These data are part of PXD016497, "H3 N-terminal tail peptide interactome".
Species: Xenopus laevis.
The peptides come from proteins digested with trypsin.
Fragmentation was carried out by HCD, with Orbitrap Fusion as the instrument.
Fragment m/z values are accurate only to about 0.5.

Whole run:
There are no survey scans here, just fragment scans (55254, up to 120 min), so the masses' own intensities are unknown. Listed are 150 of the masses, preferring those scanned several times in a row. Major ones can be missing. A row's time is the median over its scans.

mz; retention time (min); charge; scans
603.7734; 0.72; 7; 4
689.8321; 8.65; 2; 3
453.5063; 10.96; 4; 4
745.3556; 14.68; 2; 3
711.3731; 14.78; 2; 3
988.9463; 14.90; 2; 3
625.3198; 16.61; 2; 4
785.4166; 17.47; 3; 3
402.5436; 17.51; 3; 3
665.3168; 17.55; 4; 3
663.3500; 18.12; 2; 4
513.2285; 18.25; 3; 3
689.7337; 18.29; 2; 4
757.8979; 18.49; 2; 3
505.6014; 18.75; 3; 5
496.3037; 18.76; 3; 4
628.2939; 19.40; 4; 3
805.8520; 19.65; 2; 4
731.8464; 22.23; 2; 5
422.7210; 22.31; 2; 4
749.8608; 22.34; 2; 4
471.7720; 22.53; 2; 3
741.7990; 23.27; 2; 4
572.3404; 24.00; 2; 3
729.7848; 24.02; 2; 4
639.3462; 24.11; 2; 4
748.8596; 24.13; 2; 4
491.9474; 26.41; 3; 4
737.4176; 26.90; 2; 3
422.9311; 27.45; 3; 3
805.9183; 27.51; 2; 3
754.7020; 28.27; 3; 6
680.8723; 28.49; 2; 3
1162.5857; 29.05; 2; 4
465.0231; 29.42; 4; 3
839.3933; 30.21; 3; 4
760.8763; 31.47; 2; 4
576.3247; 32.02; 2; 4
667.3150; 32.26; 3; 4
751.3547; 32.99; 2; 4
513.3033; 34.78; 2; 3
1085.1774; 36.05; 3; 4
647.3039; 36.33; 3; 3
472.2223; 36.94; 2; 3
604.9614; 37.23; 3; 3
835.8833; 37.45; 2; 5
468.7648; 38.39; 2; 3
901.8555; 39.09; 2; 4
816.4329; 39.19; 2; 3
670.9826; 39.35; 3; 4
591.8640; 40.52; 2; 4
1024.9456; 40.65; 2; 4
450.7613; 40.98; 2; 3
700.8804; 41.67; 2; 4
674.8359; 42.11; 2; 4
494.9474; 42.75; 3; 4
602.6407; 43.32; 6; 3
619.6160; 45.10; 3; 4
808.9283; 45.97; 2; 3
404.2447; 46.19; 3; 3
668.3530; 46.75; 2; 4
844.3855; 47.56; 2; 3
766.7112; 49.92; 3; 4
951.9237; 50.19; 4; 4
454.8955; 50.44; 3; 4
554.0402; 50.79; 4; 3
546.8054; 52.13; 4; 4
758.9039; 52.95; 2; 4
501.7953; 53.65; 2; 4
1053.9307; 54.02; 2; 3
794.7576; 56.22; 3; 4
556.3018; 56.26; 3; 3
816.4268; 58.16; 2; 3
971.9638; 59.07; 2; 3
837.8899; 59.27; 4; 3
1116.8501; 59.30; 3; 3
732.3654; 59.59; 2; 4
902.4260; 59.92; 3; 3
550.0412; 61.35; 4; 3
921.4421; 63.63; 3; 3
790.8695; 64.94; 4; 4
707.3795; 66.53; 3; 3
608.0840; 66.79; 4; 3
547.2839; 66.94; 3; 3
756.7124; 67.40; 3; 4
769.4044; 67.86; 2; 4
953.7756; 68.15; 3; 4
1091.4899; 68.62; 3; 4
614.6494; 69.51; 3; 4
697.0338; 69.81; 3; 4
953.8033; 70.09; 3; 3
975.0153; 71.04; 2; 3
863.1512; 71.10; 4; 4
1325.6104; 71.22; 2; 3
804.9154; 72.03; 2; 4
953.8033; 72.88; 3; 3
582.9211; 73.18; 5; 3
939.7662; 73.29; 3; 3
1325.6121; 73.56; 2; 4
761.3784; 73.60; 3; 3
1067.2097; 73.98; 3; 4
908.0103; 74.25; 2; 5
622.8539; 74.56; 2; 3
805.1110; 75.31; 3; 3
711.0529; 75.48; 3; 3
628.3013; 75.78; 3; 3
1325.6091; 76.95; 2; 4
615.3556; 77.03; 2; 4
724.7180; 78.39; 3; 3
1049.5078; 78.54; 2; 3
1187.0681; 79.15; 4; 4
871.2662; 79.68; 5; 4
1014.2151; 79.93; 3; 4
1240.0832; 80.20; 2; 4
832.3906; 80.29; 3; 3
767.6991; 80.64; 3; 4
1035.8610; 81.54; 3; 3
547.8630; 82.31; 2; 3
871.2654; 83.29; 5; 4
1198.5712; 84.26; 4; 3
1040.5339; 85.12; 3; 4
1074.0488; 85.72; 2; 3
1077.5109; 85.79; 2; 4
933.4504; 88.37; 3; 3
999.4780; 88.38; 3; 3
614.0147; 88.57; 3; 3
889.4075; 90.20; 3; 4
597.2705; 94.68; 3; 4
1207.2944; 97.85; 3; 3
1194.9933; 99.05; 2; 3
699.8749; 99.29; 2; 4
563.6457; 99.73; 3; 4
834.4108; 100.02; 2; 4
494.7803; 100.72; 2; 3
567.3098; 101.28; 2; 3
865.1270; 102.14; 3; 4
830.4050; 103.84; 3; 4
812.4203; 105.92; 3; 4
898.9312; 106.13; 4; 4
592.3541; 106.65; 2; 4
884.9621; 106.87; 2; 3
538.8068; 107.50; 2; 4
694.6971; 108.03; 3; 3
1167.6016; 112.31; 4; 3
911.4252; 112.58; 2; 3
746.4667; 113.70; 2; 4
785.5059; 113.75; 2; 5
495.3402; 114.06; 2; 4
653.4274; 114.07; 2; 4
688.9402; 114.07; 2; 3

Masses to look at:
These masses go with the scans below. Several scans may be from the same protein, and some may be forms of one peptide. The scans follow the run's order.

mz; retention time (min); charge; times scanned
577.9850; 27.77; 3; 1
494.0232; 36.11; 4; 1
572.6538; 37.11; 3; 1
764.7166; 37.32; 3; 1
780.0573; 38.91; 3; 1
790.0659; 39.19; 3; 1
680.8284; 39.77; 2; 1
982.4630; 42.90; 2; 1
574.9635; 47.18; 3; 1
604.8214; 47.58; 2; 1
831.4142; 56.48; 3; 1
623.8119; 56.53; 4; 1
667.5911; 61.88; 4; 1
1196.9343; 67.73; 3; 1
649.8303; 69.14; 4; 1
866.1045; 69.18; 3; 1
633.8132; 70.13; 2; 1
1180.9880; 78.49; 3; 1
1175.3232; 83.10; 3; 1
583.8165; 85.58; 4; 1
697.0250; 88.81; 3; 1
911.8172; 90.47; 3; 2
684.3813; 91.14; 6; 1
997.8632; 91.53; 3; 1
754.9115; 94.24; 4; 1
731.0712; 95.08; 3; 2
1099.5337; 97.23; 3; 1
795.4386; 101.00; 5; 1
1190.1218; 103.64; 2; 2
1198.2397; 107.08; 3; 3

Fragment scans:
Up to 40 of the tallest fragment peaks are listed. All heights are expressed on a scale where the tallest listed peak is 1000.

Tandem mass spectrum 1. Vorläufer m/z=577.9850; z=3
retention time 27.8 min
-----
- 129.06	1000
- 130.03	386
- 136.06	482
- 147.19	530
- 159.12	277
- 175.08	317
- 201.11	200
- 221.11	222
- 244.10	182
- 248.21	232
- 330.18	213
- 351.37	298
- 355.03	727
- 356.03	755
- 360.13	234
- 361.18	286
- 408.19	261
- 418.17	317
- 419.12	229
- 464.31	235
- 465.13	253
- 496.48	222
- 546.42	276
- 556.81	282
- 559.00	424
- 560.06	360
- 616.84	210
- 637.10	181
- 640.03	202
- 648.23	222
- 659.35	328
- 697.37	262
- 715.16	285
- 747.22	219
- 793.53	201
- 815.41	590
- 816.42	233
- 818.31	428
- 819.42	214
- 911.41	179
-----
Annotation: y1 +K (147.19); y3 +VD (361.18); y4 +G (418.17); y5 +K (546.42); y6 +I (659.35); y6^2+ (330.18); y8 +GV (815.41); y8^2+ (408.19); b5 (648.23); b6 +V (747.22); b7 +A (818.31); b15^2+ (793.53); y1-H2O (129.06); y2-H2O (244.10); y8 13C (816.42); b7 13C (819.42)
Call: DM[+15.9949]RQTVAVGVIKGVDK
Match confidence: very strong
From: Elongation factor 1-alpha, oocyte form (P17508) (or a close relative)

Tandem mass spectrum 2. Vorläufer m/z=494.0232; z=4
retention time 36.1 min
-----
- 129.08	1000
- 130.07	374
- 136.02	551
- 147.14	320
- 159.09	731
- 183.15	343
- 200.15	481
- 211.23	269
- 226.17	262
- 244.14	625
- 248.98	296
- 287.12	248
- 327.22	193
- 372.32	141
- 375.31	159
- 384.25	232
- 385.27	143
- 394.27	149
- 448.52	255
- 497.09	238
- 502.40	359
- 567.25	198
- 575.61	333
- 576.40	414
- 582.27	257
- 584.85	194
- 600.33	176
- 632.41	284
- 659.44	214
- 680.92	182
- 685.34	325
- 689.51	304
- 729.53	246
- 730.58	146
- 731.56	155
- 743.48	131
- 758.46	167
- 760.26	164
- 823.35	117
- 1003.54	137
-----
Annotation: y1 +K (147.14); y2 +P (244.14); y3 +K (372.32); y6 +ETG (659.44); y7^2+ +K (394.27); y9 +TD (1003.54); y9^2+ (502.40); y10^2+ +F (575.61); y11^2+ +I (632.41); y12^2+ +N (689.51); b2 +TG (159.09); b3 +Q (287.12); b4 +P (384.25); b8 (823.35); y1-H2O (129.08); y2-H2O (226.17); b11-H2O^2+ (584.85)
Call: TGQPLVNIFTDKETGKPK
Match confidence: very strong
From: RNA-binding protein EWS isoform X1 (ewsr1.S, A0A8J0V6B1)

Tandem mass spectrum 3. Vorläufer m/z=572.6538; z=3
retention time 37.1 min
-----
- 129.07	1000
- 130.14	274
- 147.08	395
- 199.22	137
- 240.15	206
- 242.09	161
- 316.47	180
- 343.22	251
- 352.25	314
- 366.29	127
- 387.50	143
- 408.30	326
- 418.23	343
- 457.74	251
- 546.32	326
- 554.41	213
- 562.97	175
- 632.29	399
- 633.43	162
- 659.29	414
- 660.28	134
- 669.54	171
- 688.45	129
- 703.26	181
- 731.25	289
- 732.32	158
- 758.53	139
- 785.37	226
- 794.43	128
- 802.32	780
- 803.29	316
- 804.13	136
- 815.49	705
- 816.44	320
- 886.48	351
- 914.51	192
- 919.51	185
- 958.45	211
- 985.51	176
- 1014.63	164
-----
Relative to scan 1, this peptide measures about 15.99 Da lighter. Recurring here: scan 1's y1, y4, y5, y6, y8 and y8^2+. Shifted by that mass: scan 1's b5 to 632.29, b6 to 731.25, b7 to 802.32.
Annotation: y1 +K (147.08); y4 +GVD (418.23); y5 +K (546.32); y6 +I (659.29); y7 +V (758.53); y8 +G (815.49); y8^2+ (408.30); y9 +V (914.51); y9^2+ (457.74); y10 +A (985.51); b5 (632.29); b6 +V (731.25); b6^2+ (366.29); b7 +A (802.32); b9 +VG (958.45); y1-H2O (129.07); y3-H2O (343.22); b13-H2O^2+ (669.54); b15^2+ or b7-NH3 (785.37); b5 13C (633.43); y6 13C (660.28); b6 13C (732.32); b7 13C (803.29); y8 13C (816.44)
Call: DMRQTVAVGVIKGVDK
Match confidence: very strong
From: Elongation factor 1-alpha, oocyte form (P17508) (or a close relative)

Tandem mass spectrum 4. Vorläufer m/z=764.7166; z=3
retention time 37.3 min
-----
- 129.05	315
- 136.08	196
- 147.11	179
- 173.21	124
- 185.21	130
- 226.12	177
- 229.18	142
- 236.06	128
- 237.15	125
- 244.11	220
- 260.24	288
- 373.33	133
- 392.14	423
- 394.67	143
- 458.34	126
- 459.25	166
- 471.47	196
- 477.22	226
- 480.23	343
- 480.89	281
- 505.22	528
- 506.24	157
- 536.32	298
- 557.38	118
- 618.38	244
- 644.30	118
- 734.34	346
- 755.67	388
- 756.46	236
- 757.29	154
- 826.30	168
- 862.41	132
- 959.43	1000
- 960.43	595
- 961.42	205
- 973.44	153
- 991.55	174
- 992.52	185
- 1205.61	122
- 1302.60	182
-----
Annotation: y1 +K (147.11); y2 +P (244.11); y4 +NT (459.25); y7 +STS (734.34); y8 +Q (862.41); y9 +P (959.43); y9^2+ (480.23); b4 (458.34); b6 +EG (644.30); b9 +ISF (991.55); y1-H2O (129.05); y2-H2O (226.12); y3^2+ or a2 (173.21); b9-H2O or y19-H2O^2+ (973.44); y9 13C (960.43)
Call: SLKEEGISFPSSAPQSTSNTPK
Match confidence: very strong
From: Signal transducing adapter molecule 2 (XELAEV_18047095mg, A0A974H1J4)

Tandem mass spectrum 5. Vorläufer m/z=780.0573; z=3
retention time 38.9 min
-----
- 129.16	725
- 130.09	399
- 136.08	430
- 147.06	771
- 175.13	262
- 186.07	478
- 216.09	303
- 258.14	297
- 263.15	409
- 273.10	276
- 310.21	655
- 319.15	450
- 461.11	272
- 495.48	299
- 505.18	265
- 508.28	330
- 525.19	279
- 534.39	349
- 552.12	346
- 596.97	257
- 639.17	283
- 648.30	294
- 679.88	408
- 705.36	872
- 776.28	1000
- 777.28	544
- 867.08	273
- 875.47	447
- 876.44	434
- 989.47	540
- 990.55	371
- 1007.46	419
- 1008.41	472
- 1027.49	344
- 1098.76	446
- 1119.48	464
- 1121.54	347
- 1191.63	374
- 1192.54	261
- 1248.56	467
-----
Annotation: y1 +K (147.06); y3 +DG (319.15); y5 +SQ (534.39); y6 +N (648.30); y7 +G (705.36); y8 +A (776.28); y9 +V (875.47); b5 (508.28); b10 (1007.46); b12 +IA (1191.63); y1-H2O (129.16); y2-H2O (186.07); b10-H2O (989.47); b10-H2O^2+ (495.48); y8 13C (777.28); b10-H2O 13C (990.55); b12 13C (1192.54)
Call: SLAVHPDSVTIASGQVAGNSQDGK
Match confidence: strong
From: Echinoderm microtubule associated protein like 2 L homeolog isoform X1 (eml2.L, A0A8J1LFX4)

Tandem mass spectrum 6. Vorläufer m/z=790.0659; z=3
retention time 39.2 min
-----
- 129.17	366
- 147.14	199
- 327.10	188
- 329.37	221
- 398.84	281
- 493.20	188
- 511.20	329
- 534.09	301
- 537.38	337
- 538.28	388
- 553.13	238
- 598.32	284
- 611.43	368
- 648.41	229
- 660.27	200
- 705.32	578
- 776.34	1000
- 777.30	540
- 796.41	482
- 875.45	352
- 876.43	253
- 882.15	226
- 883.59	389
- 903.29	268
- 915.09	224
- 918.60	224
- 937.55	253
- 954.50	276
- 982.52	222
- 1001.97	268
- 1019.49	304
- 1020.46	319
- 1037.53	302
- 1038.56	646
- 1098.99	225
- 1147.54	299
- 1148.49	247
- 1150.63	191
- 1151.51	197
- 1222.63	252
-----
Annotation: y1 +K (147.14); y5 (534.09); y6 +N (648.41); y7 +G (705.32); y8 +A (776.34); y9 +V (875.45); y12 +SGQ (1147.54); b5 (538.28); b10 (1037.53); b11 +I (1150.63); b12^2+ +A (611.43); y1-H2O (129.17); b10-H2O (1019.49); y8 13C (777.30); y9 13C (876.43); y12 13C (1148.49)
Call: SLTVHPDSVTIASGQVAGNSQDGK
Match confidence: strong
From: a variant or close relative of Echinoderm microtubule associated protein like 2 L homeolog isoform X1 (eml2.L, A0A8J1LFX4)

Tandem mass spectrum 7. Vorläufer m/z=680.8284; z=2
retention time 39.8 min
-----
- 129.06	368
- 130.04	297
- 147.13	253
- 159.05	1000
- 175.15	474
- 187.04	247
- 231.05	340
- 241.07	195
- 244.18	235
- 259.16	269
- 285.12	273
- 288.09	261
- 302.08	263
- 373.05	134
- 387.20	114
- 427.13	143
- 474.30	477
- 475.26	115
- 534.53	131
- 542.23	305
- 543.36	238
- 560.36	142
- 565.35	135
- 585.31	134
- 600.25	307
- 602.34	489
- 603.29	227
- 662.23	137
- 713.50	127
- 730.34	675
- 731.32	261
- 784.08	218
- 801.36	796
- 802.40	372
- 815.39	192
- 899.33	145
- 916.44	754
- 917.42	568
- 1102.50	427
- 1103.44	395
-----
Annotation: y1 +R (175.15); y2 +I (288.09); y3 +V (387.20); y4 +S (474.30); y5 +Q (602.34); y6 +Q (730.34); y7 +A (801.36); y8 +D (916.44); y9 +W (1102.50); b2 +EE (259.16); y5-NH3 (585.31); y8-NH3 (899.33); b2-H2O (241.07); b3-H2O (427.13); b4-H2O (542.23); a2 (231.05); immonium W (159.05); y4 13C (475.26); y5 13C (603.29); y6 13C (731.32); y7 13C (802.40); y8 13C (917.42)
Call: EEWDAQQSVIR
Match confidence: very strong
From: ADP-ribosylation factor-like protein 6-interacting protein 4 (arl6ip4, Q3KPW4)

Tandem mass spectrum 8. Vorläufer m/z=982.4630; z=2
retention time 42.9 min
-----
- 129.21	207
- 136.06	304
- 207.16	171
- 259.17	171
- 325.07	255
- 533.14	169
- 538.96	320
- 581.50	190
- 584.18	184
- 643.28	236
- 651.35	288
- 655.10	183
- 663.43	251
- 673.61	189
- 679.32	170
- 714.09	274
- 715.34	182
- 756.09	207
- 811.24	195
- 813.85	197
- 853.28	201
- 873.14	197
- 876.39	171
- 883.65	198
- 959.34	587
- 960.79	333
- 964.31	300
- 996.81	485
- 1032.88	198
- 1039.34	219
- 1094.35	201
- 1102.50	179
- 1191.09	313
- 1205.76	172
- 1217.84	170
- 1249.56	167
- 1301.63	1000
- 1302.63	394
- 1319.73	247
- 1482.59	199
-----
Annotation: y9 (959.34); y13 (1301.63); y13^2+ (651.35); y17^2+ (853.28); b2 +EE (259.17); b6 (663.43); b11 (1102.50); y1-H2O (129.21); y13 13C (1302.63)
Call: EEGISFPSSAPQSTSNTPK
Match confidence: weak
From: Signal transducing adapter molecule 2 (XELAEV_18047095mg, A0A974H1J4), if the peptide is right

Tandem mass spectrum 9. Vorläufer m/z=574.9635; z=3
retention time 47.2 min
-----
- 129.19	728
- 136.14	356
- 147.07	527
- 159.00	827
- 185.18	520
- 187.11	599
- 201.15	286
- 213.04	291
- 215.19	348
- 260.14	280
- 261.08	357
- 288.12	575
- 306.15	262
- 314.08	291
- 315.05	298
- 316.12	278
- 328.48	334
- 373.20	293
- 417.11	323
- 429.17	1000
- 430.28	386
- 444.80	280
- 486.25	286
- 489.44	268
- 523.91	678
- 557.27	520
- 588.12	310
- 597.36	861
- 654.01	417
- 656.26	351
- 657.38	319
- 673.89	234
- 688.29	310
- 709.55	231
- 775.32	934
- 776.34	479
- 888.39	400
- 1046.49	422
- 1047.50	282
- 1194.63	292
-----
Annotation: y1 +K (147.07); y4 +PNA (429.17); y4^2+ (215.19); y5 +K (557.27); y6 +M (688.29); y7 +S (775.32); y8 +I (888.39); y8^2+ (444.80); y10 +GT (1046.49); y10^2+ (523.91); y11^2+ +F (597.36); y12^2+ +I (654.01); b2 +TG (159.00); b3 +E (288.12); b4 +E (417.11); y2-NH3 (201.15); y3-H2O (314.08); y3-NH3 (315.05); y9-H2O^2+ (486.25); y13-H2O^2+ (709.55); a3 (260.14); y4 13C (430.28); y7 13C (776.34); y10 13C (1047.50)
Call: TGEEIFGTISMKPNAK
Match confidence: very strong
From: Protein arginine N-methyltransferase 1-B (prmt1-b, Q6VRB0)

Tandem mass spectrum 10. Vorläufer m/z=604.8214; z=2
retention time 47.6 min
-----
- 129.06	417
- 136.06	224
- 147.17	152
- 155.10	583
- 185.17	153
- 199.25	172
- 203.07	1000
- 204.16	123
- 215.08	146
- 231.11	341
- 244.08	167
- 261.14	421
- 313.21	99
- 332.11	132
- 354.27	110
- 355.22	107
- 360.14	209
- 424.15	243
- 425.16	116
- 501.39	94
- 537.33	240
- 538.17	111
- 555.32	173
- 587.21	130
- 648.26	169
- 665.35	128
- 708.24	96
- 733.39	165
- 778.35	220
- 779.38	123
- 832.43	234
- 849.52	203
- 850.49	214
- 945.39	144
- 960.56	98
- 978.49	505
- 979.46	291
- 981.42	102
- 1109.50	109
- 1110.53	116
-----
Annotation: y1 +K (147.17); y2 +N (261.14); y3 +Y (424.15); y4 +L (537.33); y5 +Q (665.35); y6 +L (778.35); y7 +A (849.52); y8 +E (978.49); y9 +M (1109.50); y9^2+ (555.32); b2 +VM (231.11); b3 +E (360.14); y1-H2O (129.06); y2-NH3 (244.08); y7-NH3 (832.43); y8-H2O (960.56); a2 (203.07); a3 (332.11); immonium Y (136.06); y4 13C (538.17); y6 13C (779.38); y8 13C (979.46)
Call: VMEALQLYNK
Match confidence: very strong
From: Signal transducing adapter molecule 2 (XELAEV_18047095mg, A0A974H1J4)

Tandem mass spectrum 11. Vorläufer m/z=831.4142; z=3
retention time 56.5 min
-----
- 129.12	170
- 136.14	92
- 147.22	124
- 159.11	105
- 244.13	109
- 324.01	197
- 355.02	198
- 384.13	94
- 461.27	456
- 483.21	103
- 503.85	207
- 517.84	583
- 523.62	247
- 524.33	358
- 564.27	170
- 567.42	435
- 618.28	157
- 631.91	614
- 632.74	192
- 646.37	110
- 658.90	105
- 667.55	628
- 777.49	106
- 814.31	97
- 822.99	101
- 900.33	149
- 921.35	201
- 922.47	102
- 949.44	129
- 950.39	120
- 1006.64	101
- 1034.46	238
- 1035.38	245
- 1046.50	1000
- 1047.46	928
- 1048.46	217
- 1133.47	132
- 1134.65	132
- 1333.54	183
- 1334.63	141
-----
Annotation: y1 +K (147.22); y5 (564.27); y9 (949.44); y10 +P (1046.50); b8 (921.35); b8^2+ (461.27); b9 +L (1034.46); b9^2+ (517.84); b10 +V (1133.47); b10^2+ (567.42); b11^2+ +E (631.91); b12 +A (1333.54); b12^2+ (667.55); b13^3+ +L (483.21); y1-H2O (129.12); y6-NH3 (646.37); a2 (159.11); y7 or y15-H2O^2+ (777.49); b8 13C (922.47); b12 13C (1334.63)
Call: SVEMHHEALVEALPGDNVGFNVK
Match confidence: strong
From: Elongation factor 1-alpha, oocyte form (P17508)

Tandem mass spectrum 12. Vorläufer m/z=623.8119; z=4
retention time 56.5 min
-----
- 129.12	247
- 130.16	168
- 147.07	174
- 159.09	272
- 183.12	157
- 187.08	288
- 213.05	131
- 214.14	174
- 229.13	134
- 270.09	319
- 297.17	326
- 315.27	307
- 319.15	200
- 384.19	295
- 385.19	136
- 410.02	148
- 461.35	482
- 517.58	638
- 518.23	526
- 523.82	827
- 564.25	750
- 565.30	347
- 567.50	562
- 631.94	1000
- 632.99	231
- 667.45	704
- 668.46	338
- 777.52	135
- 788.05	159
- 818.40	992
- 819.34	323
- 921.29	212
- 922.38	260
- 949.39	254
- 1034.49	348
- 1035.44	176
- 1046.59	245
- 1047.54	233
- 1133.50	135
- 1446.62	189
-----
The same neutral mass as scan 11, in a different charge state and at about the same time. Recurring here: scan 11's b10, b10^2+, b11^2+, b12^2+, y1, y5, y9 and y10.
Annotation: y1 +K (147.07); y5 (564.25); y9 (949.39); y10 +P (1046.59); y10^2+ (523.82); b2 +SV (187.08); b8 (921.29); b8^2+ (461.35); b9 +L (1034.49); b9^2+ (517.58); b10 +V (1133.50); b10^2+ (567.50); b11^2+ +E (631.94); b12^2+ +A (667.45); b13 +L (1446.62); y1-H2O (129.12); y2-NH3 (229.13); a2 (159.09); y7 or y15-H2O^2+ (777.52); y5 13C (565.30); b9 13C (1035.44)
Call: SVEMHHEALVEALPGDNVGFNVK
Match confidence: very strong
From: Elongation factor 1-alpha, oocyte form (P17508)

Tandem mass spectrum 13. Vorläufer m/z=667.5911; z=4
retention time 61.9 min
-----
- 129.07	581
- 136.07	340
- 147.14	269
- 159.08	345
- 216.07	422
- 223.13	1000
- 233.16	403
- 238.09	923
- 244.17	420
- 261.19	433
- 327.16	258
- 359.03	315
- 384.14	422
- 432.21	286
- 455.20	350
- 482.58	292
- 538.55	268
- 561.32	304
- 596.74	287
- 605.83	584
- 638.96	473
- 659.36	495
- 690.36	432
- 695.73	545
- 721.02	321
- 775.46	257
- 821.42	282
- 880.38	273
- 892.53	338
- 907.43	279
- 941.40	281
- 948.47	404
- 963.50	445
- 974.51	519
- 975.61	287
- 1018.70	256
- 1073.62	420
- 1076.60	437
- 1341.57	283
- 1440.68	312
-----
Annotation: y1 +K (147.14); y6 (690.36); y7 +M (821.42); y8 +A (892.53); y9 +A (963.50); y9^2+ (482.58); y10 +L (1076.60); y12^2+ +SL (638.96); y13^2+ +L (695.73); y21^3+ (775.46); b2 +NE (244.17); y1-H2O (129.07); b3-H2O (327.16); a2 (216.07)
Call: NETASKEDQFQLSLLAAMGTTQRK
Match confidence: very strong
From: Coatomer subunit beta (copb1.L, Q6GNR5)

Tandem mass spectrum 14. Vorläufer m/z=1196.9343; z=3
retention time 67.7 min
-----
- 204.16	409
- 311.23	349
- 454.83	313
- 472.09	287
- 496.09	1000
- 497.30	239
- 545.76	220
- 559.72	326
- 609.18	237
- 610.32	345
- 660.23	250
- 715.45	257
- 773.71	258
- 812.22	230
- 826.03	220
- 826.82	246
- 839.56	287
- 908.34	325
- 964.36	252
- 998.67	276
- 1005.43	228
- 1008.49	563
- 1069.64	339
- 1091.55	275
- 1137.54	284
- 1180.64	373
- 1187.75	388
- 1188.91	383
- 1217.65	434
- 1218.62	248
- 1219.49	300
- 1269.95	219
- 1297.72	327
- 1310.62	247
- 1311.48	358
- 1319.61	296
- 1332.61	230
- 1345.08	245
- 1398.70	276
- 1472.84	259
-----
Annotation: y2 +GK (204.16); y4 +YE (496.09); y10 (998.67); y11 +A (1069.64); y13 +IQ (1310.62); y27^2+ (1398.70); b8 (908.34); b8^2+ (454.83); b9 +P (1005.43); b10^2+ +I (559.72); b11 +V (1217.65); b11^2+ (609.18); b12^2+ +T (660.23); b14^2+ +QV (773.71); b22-H2O^2+ (1187.75); y26-H2O^2+ or y26-NH3^2+ (1332.61); b11 13C (1218.62)
Call: VQNIHSDNPIVTQVYVNNGSVIQASSSAAVYEGK
Match confidence: strong
From: Paraoxonase (pon2.L, Q7ZTN3)

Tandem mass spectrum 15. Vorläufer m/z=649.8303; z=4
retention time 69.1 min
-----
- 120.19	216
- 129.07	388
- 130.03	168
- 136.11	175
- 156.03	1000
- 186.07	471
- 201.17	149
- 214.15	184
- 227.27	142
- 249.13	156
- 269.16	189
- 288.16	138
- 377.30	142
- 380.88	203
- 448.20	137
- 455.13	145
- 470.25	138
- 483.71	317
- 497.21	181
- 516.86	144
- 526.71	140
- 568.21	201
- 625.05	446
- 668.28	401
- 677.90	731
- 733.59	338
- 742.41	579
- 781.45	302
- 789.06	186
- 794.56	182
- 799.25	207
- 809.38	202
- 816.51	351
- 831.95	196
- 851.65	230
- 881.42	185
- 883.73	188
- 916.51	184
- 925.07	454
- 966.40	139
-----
Annotation: y1 +H (156.03); y2 +L (269.16); y4 +DL (497.21); y5 +K (625.05); y7 +AI (809.38); y12^2+ (677.90); y13^2+ +E (742.41); y15^2+ +AF (851.65); y15^3+ (568.21); b2 +NV (214.15); b7 (668.28); b8 +L (781.45); b9^2+ +N (448.20); b10 +A (966.40); b10^2+ (483.71); a2 (186.07); y4^2+ or b5^2+ (249.13); immonium F (120.19)
Call: NVKGPDGLNAFESTDNQAIKDLLH
Match confidence: very strong
From: Myotrophin (mtpn, Q7T0Q1)

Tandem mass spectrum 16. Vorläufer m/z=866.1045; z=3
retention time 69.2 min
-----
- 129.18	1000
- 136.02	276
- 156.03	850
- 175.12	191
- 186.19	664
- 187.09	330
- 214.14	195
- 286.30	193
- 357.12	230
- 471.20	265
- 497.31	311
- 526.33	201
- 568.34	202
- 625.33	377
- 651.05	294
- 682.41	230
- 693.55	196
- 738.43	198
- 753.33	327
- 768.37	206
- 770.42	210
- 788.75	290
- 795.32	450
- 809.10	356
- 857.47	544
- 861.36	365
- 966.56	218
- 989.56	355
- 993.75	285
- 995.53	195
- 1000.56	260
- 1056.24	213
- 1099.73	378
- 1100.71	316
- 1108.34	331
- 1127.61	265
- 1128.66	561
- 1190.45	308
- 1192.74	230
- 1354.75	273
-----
Same neutral mass as scan 15, in a different charge state and at about the same time. The peaks in common include scan 15's b2, b10, y1, y4, y5 and y15^3+.
Annotation: y1 +H (156.03); y4 +DLL (497.31); y5 +K (625.33); y6 +I (738.43); y9^2+ +NQA (526.33); y12 +STD (1354.75); y15^3+ +AFE (568.34); y18^2+ +GLN (993.75); y20^2+ +PD (1099.73); y22^3+ +KG (795.32); b2 +NV (214.14); b10 (966.56); b21^2+ (1108.34); a2 (186.19)
Call: NVKGPDGLNAFESTDNQAIKDLLH
Match confidence: very strong
From: Myotrophin (mtpn, Q7T0Q1)

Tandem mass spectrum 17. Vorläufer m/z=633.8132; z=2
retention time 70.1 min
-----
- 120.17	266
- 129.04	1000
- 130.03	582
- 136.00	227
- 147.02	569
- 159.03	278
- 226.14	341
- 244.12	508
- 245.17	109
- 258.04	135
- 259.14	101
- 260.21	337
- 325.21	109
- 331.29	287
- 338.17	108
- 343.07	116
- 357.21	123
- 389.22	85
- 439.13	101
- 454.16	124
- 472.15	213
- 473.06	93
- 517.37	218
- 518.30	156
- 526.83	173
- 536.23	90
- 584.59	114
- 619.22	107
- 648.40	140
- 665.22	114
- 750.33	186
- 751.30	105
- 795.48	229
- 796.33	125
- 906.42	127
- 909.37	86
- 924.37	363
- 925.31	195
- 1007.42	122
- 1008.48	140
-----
Annotation: y1 +K (147.02); y2 +L (260.21); y3 +A (331.29); y4 +W (517.37); y5 +M (648.40); y6 +F (795.48); y7 +E (924.37); y8^2+ +K (526.83); y9^2+ +D (584.59); b3 +[+42.0106]-GDK (343.07); b4 +E (472.15); b5 +F (619.22); b6 +M (750.33); b8 +WA (1007.42); y1-H2O (129.04); y7-H2O (906.42); b3-H2O (325.21); b4-H2O (454.16); immonium F (120.17); immonium W (159.03); b6 13C (751.30); y6 13C (796.33); y7 13C (925.31)
Call: [+42.0106]-GDKEFMWALK
Match confidence: very strong
From: Myotrophin (mtpn, Q7T0Q1)

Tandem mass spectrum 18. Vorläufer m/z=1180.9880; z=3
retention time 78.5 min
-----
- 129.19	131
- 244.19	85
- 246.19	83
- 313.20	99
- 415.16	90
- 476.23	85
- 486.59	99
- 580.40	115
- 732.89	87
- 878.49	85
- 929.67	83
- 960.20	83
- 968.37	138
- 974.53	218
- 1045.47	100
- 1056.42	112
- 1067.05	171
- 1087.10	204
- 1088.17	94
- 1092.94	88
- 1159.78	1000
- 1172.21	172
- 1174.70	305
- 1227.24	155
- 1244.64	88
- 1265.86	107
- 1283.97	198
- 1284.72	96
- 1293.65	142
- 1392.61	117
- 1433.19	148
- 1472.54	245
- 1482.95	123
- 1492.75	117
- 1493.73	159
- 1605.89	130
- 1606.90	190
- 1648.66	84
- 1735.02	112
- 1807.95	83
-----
Annotation: y2 +VK (246.19); y4 +TE (476.23); y9 (974.53); y10 +A (1045.47); y12 +TF (1293.65); y13 +V (1392.61); y18^2+ (968.37); b16 (1492.75); b17 +L (1605.89); b26^2+ (1283.97); b29^2+ +PSN (1433.19); a4 (313.20)
Call: IGGIGTVPVGRVETGVLKPGM[+15.9949]IVTFAPSNVTTEVK as its M+1 isotope
Match confidence: moderate
From: Elongation factor 1-alpha, oocyte form (P17508) (or a close relative), if the peptide is right

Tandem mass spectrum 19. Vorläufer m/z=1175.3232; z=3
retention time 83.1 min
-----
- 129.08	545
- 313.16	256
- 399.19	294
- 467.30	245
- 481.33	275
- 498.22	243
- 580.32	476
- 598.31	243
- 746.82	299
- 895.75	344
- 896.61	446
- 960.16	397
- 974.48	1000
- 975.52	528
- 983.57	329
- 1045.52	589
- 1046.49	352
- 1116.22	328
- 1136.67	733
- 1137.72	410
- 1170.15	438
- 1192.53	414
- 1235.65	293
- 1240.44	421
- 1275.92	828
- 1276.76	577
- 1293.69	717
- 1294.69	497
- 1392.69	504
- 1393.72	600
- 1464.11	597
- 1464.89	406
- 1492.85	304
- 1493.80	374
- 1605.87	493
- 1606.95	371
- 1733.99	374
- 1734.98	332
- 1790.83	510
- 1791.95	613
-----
Annotation: y9 (974.48); y10 +A (1045.52); y11 +F (1192.53); y12 +T (1293.69); y13 +V (1392.69); y17 (1790.83); y17^2+ (895.75); y18^2+ +K (960.16); y28^2+ (1464.11); b7 (598.31); b13 (1235.65); b15 +TG (1393.72); b16 +V (1492.85); b16^2+ (746.82); b17 +L (1605.87); b18 +K (1733.99); b23^2+ (1116.22); b25^2+ +TF (1240.44); b26^2+ +A (1275.92); b30^3+ (983.57); y1-H2O (129.08); b6-H2O (481.33); b7-H2O (580.32); a4 (313.16); y9 13C (975.52); y10 13C (1046.49); y12 13C (1294.69); b17 13C (1606.95); b18 13C (1734.98); y17 13C (1791.95)
Call: IGGIGTVPVGRVETGVLKPGMIVTFAPSNVTTEVK
Match confidence: strong
From: Elongation factor 1-alpha, oocyte form (P17508) (or a close relative)

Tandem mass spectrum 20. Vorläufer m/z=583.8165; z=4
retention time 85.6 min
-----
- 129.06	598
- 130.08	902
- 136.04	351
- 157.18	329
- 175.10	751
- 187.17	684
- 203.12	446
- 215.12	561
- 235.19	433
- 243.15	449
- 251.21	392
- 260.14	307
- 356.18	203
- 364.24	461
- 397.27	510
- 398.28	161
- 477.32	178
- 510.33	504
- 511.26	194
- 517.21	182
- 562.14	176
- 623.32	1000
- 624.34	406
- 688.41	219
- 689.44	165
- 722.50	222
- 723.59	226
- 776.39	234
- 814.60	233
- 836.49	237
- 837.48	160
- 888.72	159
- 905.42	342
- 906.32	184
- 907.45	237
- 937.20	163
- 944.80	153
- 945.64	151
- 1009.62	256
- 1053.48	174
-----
Annotation: y2 +LK (260.14); y3 +H (397.27); y4 +L (510.33); y5 +L (623.32); y6 +V (722.50); y7 +N (836.49); y13^2+ (814.60); y15^2+ +LF (944.80); b2 +TT (203.12); y1-H2O (129.06); y2-NH3 (243.15); a2 (175.10); y3 13C (398.28); y4 13C (511.26); y5 13C (624.34); y7 13C (837.48)
Call: TTIELFKFEEEENVLLHLK
Match confidence: very strong
From: Paraoxonase (pon2.L, Q7ZTN3)

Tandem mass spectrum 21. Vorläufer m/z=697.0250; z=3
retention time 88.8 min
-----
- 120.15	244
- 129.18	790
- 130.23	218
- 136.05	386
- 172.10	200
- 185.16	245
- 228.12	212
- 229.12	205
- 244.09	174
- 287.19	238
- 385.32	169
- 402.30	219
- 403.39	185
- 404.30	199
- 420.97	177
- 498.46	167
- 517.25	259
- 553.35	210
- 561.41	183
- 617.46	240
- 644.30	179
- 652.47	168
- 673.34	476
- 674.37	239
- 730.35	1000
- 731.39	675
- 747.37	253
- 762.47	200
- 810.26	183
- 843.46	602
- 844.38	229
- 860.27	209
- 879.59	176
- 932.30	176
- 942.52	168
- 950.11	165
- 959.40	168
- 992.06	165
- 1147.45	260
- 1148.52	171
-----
Annotation: y3 +INR (402.30); y4 +D (517.25); y6 +GV (673.34); y7 +G (730.35); y8 +L (843.46); y9 +V (942.52); y17^2+ (959.40); b2 +NG (172.10); b3 +D (287.19); b6 +LDE (644.30); b10 (1147.45); immonium F (120.15); y6 13C (674.37); b10 13C (1148.52)
Call: NGDLDEVKEFVLGGVDINR
Match confidence: very strong
From: a variant or close relative of Myotrophin (mtpn, Q7T0Q1)

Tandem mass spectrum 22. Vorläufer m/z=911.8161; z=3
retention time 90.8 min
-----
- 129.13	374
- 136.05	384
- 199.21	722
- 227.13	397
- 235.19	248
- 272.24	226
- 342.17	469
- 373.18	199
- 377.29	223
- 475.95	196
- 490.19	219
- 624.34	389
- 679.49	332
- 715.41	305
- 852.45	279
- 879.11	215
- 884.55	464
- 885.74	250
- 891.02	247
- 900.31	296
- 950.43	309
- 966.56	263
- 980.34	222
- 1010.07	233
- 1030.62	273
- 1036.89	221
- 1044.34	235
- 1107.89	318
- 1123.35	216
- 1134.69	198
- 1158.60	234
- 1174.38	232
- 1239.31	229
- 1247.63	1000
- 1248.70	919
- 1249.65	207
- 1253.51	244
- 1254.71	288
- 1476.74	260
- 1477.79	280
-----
Annotation: y2 +PR (272.24); y3 +T (373.18); y8 (950.43); y8^2+ (475.95); y11 +PTV (1247.63); y11^2+ (624.34); y13 +TQ (1476.74); y15^2+ +QV (852.45); y21^2+ (1123.35); b2 +LL (227.13); b3 +D (342.17); b10 (1030.62); b11 +Q (1158.60); b21-H2O^2+ (1107.89); a2 (199.21); y12-H2O^2+ or b13^2+ (679.49); y11 13C (1248.70); y13 13C (1477.79)
Call: LLDFGGLSNLQVTQPTVGMNFKTPR
Match confidence: strong
From: Small ribosomal subunit protein eS17 (XELAEV_18020741mg, A0A974HR99)

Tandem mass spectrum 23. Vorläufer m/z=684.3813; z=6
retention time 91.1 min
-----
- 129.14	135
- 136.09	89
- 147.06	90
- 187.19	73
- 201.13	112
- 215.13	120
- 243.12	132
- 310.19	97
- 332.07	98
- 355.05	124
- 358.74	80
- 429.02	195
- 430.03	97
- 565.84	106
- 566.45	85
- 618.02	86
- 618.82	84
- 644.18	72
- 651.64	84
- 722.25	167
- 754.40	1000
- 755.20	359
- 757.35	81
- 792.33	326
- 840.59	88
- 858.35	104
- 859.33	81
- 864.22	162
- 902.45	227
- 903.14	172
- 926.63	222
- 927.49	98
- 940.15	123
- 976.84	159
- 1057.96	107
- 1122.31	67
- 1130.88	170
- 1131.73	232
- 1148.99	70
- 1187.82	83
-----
Annotation: y1 +K (147.06); y2 +Y (310.19); y9 (1131.73); y9^2+ (566.45); y19^2+ (1130.88); y19^3+ (754.40); y23^3+ (902.45); y24^3+ +L (940.15); b4 (429.02); b4^2+ (215.13); b7 +ASG (644.18); b8 +I (757.35); b9 +T (858.35); y1-H2O (129.14); immonium Y (136.09)
Call: KEGNASGITLLEALDCIIPPQRPTNKPLRLPLQDVYK
Match confidence: strong
From: Elongation factor 1-alpha, oocyte form (P17508)

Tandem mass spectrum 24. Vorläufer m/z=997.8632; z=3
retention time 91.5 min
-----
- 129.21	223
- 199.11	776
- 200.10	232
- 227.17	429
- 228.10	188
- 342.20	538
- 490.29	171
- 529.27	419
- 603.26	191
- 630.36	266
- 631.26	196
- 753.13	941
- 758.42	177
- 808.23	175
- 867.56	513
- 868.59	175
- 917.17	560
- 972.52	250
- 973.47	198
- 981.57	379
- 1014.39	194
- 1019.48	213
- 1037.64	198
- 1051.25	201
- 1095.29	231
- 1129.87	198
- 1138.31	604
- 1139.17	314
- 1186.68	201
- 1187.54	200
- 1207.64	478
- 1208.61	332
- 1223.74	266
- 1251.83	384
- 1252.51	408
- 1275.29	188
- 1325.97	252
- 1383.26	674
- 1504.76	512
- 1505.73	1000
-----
Annotation: y5 (529.27); y6 +T (630.36); y7 +K (758.42); y9 +NF (1019.48); y11 +GM (1207.64); y14 +PTV (1504.76); y14^2+ (753.13); y16^2+ +TQ (867.56); y17^2+ +V (917.17); y19^2+ +LQ (1037.64); y21^2+ +SN (1138.31); y24^2+ +GGL (1251.83); b2 +LL (227.17); b3 +D (342.20); b6 +FGG (603.26); a2 (199.11); y11 13C (1208.61)
Call: LLDFGGLSNLQVTQPTVGMNFKTPRGTV as its M+1 isotope
Match confidence: weak
Not ruled out: LLDFGGLSN[+0.9840]LQVTQPTVGMNFKTPRGTV, very weak; LLDFGGLSNLQ[+0.9840]VTQPTVGMNFKTPRGTV, very weak
From: Small ribosomal subunit protein eS17 (XELAEV_18020741mg, A0A974HR99)

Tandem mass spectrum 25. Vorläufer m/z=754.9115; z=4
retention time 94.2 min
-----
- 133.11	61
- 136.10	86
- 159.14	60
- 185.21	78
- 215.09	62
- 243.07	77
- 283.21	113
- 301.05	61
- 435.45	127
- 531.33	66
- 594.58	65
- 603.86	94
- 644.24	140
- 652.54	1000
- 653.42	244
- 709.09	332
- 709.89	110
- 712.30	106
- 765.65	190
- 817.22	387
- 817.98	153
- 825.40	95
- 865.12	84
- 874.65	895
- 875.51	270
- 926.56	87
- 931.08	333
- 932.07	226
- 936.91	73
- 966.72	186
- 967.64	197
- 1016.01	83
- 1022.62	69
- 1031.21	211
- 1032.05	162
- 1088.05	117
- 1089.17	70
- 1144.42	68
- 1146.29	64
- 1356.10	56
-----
Annotation: y7 (825.40); y10^2+ +PQR (603.86); y11^2+ +P (652.54); y12^2+ +I (709.09); y13^2+ +I (765.65); y14^2+ +C (817.22); y15^2+ +D (874.65); y16^2+ +L (931.08); y17^2+ +A (966.72); y18^2+ +E (1031.21); y20^2+ +LL (1144.42); b3 +EGN (301.05); b3-H2O (283.21); b8-H2O (712.30); b26-H2O^2+ (1356.10); a2 (159.14)
Call: EGNASGITLLEALDCIIPPQRPTNKPLR
Match confidence: very strong
From: Elongation factor 1-alpha, oocyte form (P17508)

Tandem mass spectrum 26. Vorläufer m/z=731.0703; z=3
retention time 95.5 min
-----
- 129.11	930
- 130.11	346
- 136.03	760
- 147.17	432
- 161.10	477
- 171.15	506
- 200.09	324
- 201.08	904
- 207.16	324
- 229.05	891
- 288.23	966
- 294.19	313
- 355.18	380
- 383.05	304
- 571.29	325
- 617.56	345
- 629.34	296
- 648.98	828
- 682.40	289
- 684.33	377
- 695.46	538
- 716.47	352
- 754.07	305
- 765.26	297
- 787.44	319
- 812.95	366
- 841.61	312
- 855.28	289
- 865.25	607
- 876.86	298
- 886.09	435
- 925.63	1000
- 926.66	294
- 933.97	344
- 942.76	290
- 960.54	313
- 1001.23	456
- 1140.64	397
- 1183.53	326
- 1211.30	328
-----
Annotation: no ion series assigned
Call: no confident match

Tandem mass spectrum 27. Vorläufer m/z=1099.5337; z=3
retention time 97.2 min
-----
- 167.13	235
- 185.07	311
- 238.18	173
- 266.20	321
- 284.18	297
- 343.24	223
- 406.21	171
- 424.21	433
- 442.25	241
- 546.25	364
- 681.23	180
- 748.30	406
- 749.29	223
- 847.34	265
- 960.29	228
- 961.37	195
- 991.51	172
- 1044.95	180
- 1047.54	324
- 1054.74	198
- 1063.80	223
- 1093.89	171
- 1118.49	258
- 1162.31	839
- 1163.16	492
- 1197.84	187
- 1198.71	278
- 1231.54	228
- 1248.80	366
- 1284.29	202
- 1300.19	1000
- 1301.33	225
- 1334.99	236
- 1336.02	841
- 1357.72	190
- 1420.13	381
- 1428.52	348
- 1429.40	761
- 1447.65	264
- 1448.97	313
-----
Annotation: y4 (546.25); y6 +SD (748.30); y7 +V (847.34); y10 +SAL (1118.49); y11 +I (1231.54); y13 +SE (1447.65); y19^2+ (1054.74); y22^2+ +GGT (1162.31); y23^2+ +A (1197.84); y26^2+ +ACT (1334.99); y27^2+ +W (1428.52); b5 (442.25); b7-H2O (681.23); y7^2+ or b5-H2O (424.21); y6 13C (749.29)
Call: GTPSVWACTAGGTFNNITASEISALVSDNREK
Match confidence: strong
From: Profilin (pfn1.L, Q3KQ82)

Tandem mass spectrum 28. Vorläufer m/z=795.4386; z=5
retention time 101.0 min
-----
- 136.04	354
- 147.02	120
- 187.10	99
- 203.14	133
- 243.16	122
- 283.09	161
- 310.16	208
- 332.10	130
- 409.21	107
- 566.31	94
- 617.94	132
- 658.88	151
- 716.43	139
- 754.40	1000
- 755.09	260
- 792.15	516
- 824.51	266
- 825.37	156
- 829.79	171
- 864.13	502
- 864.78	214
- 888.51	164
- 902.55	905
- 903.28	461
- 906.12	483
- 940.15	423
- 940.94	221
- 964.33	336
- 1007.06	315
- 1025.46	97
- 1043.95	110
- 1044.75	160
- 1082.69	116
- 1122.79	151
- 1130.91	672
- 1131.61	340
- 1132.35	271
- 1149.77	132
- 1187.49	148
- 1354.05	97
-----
Relative to scan 23, this peptide measures about 128.09 Da lighter. Recurring here: scan 23's y1, y2, y9, y9^2+, y19^2+, y19^3+, y23^3+ and y24^3+.
Annotation: y1 +K (147.02); y2 +Y (310.16); y3 +V (409.21); y9 (1131.61); y9^2+ (566.31); y19^2+ (1130.91); y19^3+ (754.40); y20^2+ +I (1187.49); y21^3+ +I (829.79); y22^3+ +C (864.13); y23^3+ +D (902.55); y24^3+ +L (940.15); b2 +EG (187.10); b18^2+ (906.12); b3-H2O (283.09); immonium Y (136.04)
Call: EGNASGITLLEALDCIIPPQRPTNKPLRLPLQDVYK
Match confidence: strong
From: Elongation factor 1-alpha, oocyte form (P17508)

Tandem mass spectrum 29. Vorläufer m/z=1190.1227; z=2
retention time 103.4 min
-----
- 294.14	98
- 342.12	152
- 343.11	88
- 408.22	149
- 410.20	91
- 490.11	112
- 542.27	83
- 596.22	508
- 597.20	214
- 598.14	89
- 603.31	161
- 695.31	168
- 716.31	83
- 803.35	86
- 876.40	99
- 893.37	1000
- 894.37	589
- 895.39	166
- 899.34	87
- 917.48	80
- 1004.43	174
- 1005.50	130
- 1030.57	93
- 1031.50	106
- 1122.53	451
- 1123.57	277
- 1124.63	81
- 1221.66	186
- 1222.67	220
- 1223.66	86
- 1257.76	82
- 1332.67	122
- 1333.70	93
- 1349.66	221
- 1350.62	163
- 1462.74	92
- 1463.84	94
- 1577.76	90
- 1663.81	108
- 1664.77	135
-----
Relative to scan 22, the neutral mass is about 354.20 Da lighter. Shared peaks include that scan's b3 and b10. Shifted by that mass: scan 22's y8 to 596.22 (y5 here), y11 to 893.37 (y8 here), y13 to 1122.53 (y10 here).
Annotation: y2 +FK (294.14); y3 +N (408.22); y5 +GM (596.22); y6 +V (695.31); y8 +PT (893.37); y10 +TQ (1122.53); y11 +V (1221.66); y12 +Q (1349.66); y13 +L (1462.74); y15 +SN (1663.81); b3 +LLD (342.12); b6 +FGG (603.31); b7 +L (716.31); b8 +S (803.35); b9 +N (917.48); b10 +L (1030.57); b12 +QV (1257.76); y8-NH3 (876.40); y9-NH3 (1004.43); y12-NH3 (1332.67); b9-H2O (899.34); y5 13C (597.20); y8 13C (894.37); y9-NH3 13C (1005.50); y10 13C (1123.57); y12-NH3 13C (1333.70); y12 13C (1350.62); y13 13C (1463.84); y15 13C (1664.77)
Call: LLDFGGLSNLQVTQPTVGMNFK
Match confidence: very strong
From: Small ribosomal subunit protein eS17 (XELAEV_18020741mg, A0A974HR99)

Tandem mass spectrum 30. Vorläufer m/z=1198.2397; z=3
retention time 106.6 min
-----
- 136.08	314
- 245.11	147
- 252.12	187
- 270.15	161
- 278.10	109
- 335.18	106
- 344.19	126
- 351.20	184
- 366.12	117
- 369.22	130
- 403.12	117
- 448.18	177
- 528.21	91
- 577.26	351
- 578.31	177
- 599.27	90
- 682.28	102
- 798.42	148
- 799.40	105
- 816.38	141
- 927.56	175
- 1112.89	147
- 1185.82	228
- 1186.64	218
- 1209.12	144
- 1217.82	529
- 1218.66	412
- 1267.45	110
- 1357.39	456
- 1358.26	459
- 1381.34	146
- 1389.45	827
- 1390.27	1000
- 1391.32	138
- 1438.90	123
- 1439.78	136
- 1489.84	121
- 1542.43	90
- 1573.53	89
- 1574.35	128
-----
Annotation: y4 (577.26); y19^2+ (1112.89); y21^2+ +PI (1217.82); y22^2+ +V (1267.45); y24^2+ +PF (1389.45); y25^2+ +V (1438.90); y28^2+ +PAT (1573.53); b4 (448.18); b8 (816.38); b5-NH3 (528.21); b6-NH3 (599.27); b8-H2O (798.42); b14-NH3 (1439.78); immonium Y (136.08); y4 13C (578.31)
Call: IGYNPATVPFVPISGWHGDNM[+15.9949]LEASTNMPWFK
Match confidence: very weak
Not ruled out: IGYNPATVPFVPISGWHGDNMLEASTNM[+15.9949]PWFK, very weak
Positional isomers that this scan does not fully resolve.
From: Elongation factor 1-alpha, oocyte form (P17508) (or a close relative), if the peptide is right

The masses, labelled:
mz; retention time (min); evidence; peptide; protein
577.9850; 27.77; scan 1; DM[+15.9949]RQTVAVGVIKGVDK; Elongation factor 1-alpha, oocyte form (P17508) (or a close relative)
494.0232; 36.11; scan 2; TGQPLVNIFTDKETGKPK; ewsr1.S
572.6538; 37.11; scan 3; DMRQTVAVGVIKGVDK; Elongation factor 1-alpha, oocyte form (P17508) (or a close relative)
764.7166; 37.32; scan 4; SLKEEGISFPSSAPQSTSNTPK; Signal transducing adapter molecule 2 (A0A974H1J4)
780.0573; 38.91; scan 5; SLAVHPDSVTIASGQVAGNSQDGK; eml2.L
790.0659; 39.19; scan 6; SLTVHPDSVTIASGQVAGNSQDGK; a variant or close relative of eml2.L
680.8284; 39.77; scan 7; EEWDAQQSVIR; arl6ip4
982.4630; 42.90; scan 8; EEGISFPSSAPQSTSNTPK (uncertain); Signal transducing adapter molecule 2 (A0A974H1J4), if the peptide is right
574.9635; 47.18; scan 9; TGEEIFGTISMKPNAK; prmt1-b
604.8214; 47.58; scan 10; VMEALQLYNK; Signal transducing adapter molecule 2 (A0A974H1J4)
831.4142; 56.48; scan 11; SVEMHHEALVEALPGDNVGFNVK; Elongation factor 1-alpha, oocyte form (P17508)
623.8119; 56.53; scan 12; SVEMHHEALVEALPGDNVGFNVK; Elongation factor 1-alpha, oocyte form (P17508)
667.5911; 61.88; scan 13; NETASKEDQFQLSLLAAMGTTQRK; copb1.L
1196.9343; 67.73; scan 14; VQNIHSDNPIVTQVYVNNGSVIQASSSAAVYEGK; pon2.L
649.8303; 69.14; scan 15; NVKGPDGLNAFESTDNQAIKDLLH; mtpn
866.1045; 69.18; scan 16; NVKGPDGLNAFESTDNQAIKDLLH; mtpn
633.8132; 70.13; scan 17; [+42.0106]-GDKEFMWALK; mtpn
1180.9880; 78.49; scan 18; IGGIGTVPVGRVETGVLKPGM[+15.9949]IVTFAPSNVTTEVK as its M+1 isotope (uncertain); Elongation factor 1-alpha, oocyte form (P17508) (or a close relative), if the peptide is right
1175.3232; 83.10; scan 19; IGGIGTVPVGRVETGVLKPGMIVTFAPSNVTTEVK; Elongation factor 1-alpha, oocyte form (P17508) (or a close relative)
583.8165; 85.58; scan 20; TTIELFKFEEEENVLLHLK; pon2.L
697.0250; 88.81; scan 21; NGDLDEVKEFVLGGVDINR; a variant or close relative of mtpn
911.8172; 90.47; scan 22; LLDFGGLSNLQVTQPTVGMNFKTPR; Small ribosomal subunit protein eS17 (A0A974HR99)
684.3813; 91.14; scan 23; KEGNASGITLLEALDCIIPPQRPTNKPLRLPLQDVYK; Elongation factor 1-alpha, oocyte form (P17508)
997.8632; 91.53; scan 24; LLDFGGLSNLQVTQPTVGMNFKTPRGTV as its M+1 isotope (modification uncertain); Small ribosomal subunit protein eS17 (A0A974HR99)
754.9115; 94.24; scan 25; EGNASGITLLEALDCIIPPQRPTNKPLR; Elongation factor 1-alpha, oocyte form (P17508)
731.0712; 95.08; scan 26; unlabelled; -
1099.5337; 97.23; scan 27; GTPSVWACTAGGTFNNITASEISALVSDNREK; pfn1.L
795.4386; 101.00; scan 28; EGNASGITLLEALDCIIPPQRPTNKPLRLPLQDVYK; Elongation factor 1-alpha, oocyte form (P17508)
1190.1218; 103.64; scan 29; LLDFGGLSNLQVTQPTVGMNFK; Small ribosomal subunit protein eS17 (A0A974HR99)
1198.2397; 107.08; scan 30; IGYNPATVPFVPISGWHGDNM[+15.9949]LEASTNMPWFK (only a guess); Elongation factor 1-alpha, oocyte form (P17508) (or a close relative), if the peptide is right

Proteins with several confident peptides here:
- Scans 1, 3, 11, 12, 19, 23, 25 and 28: 6 peptides of Elongation factor 1-alpha, oocyte form (P17508). These scans cover residues 219-313 and 428-443 of its 461 residues. 2 of the peptides could also come from a close relative. Scans 18 and 30 may belong here too.
- Scans 4 and 10: 2 peptides of Signal transducing adapter molecule 2 (XELAEV_18047095mg, A0A974H1J4). These scans cover residues 102-123 and 321-330 of its 492 residues. Scan 8 may belong here too.
- Scans 5 and 6: 2 peptides of Echinoderm microtubule associated protein like 2 L homeolog isoform X1 (eml2.L, A0A8J1LFX4) or of its close relatives.
- Scans 14 and 20: 2 peptides of Paraoxonase (pon2.L, Q7ZTN3). These scans cover residues 140-158 and 308-341 of its 357 residues.
- Scans 15, 16, 17 and 21: 3 peptides of Myotrophin (mtpn, Q7T0Q1) or of its close relatives.
- Scans 22, 24 and 29: 3 peptides of Small ribosomal subunit protein eS17 (XELAEV_18020741mg, A0A974HR99). These scans cover residues 143-170 of its 170 residues.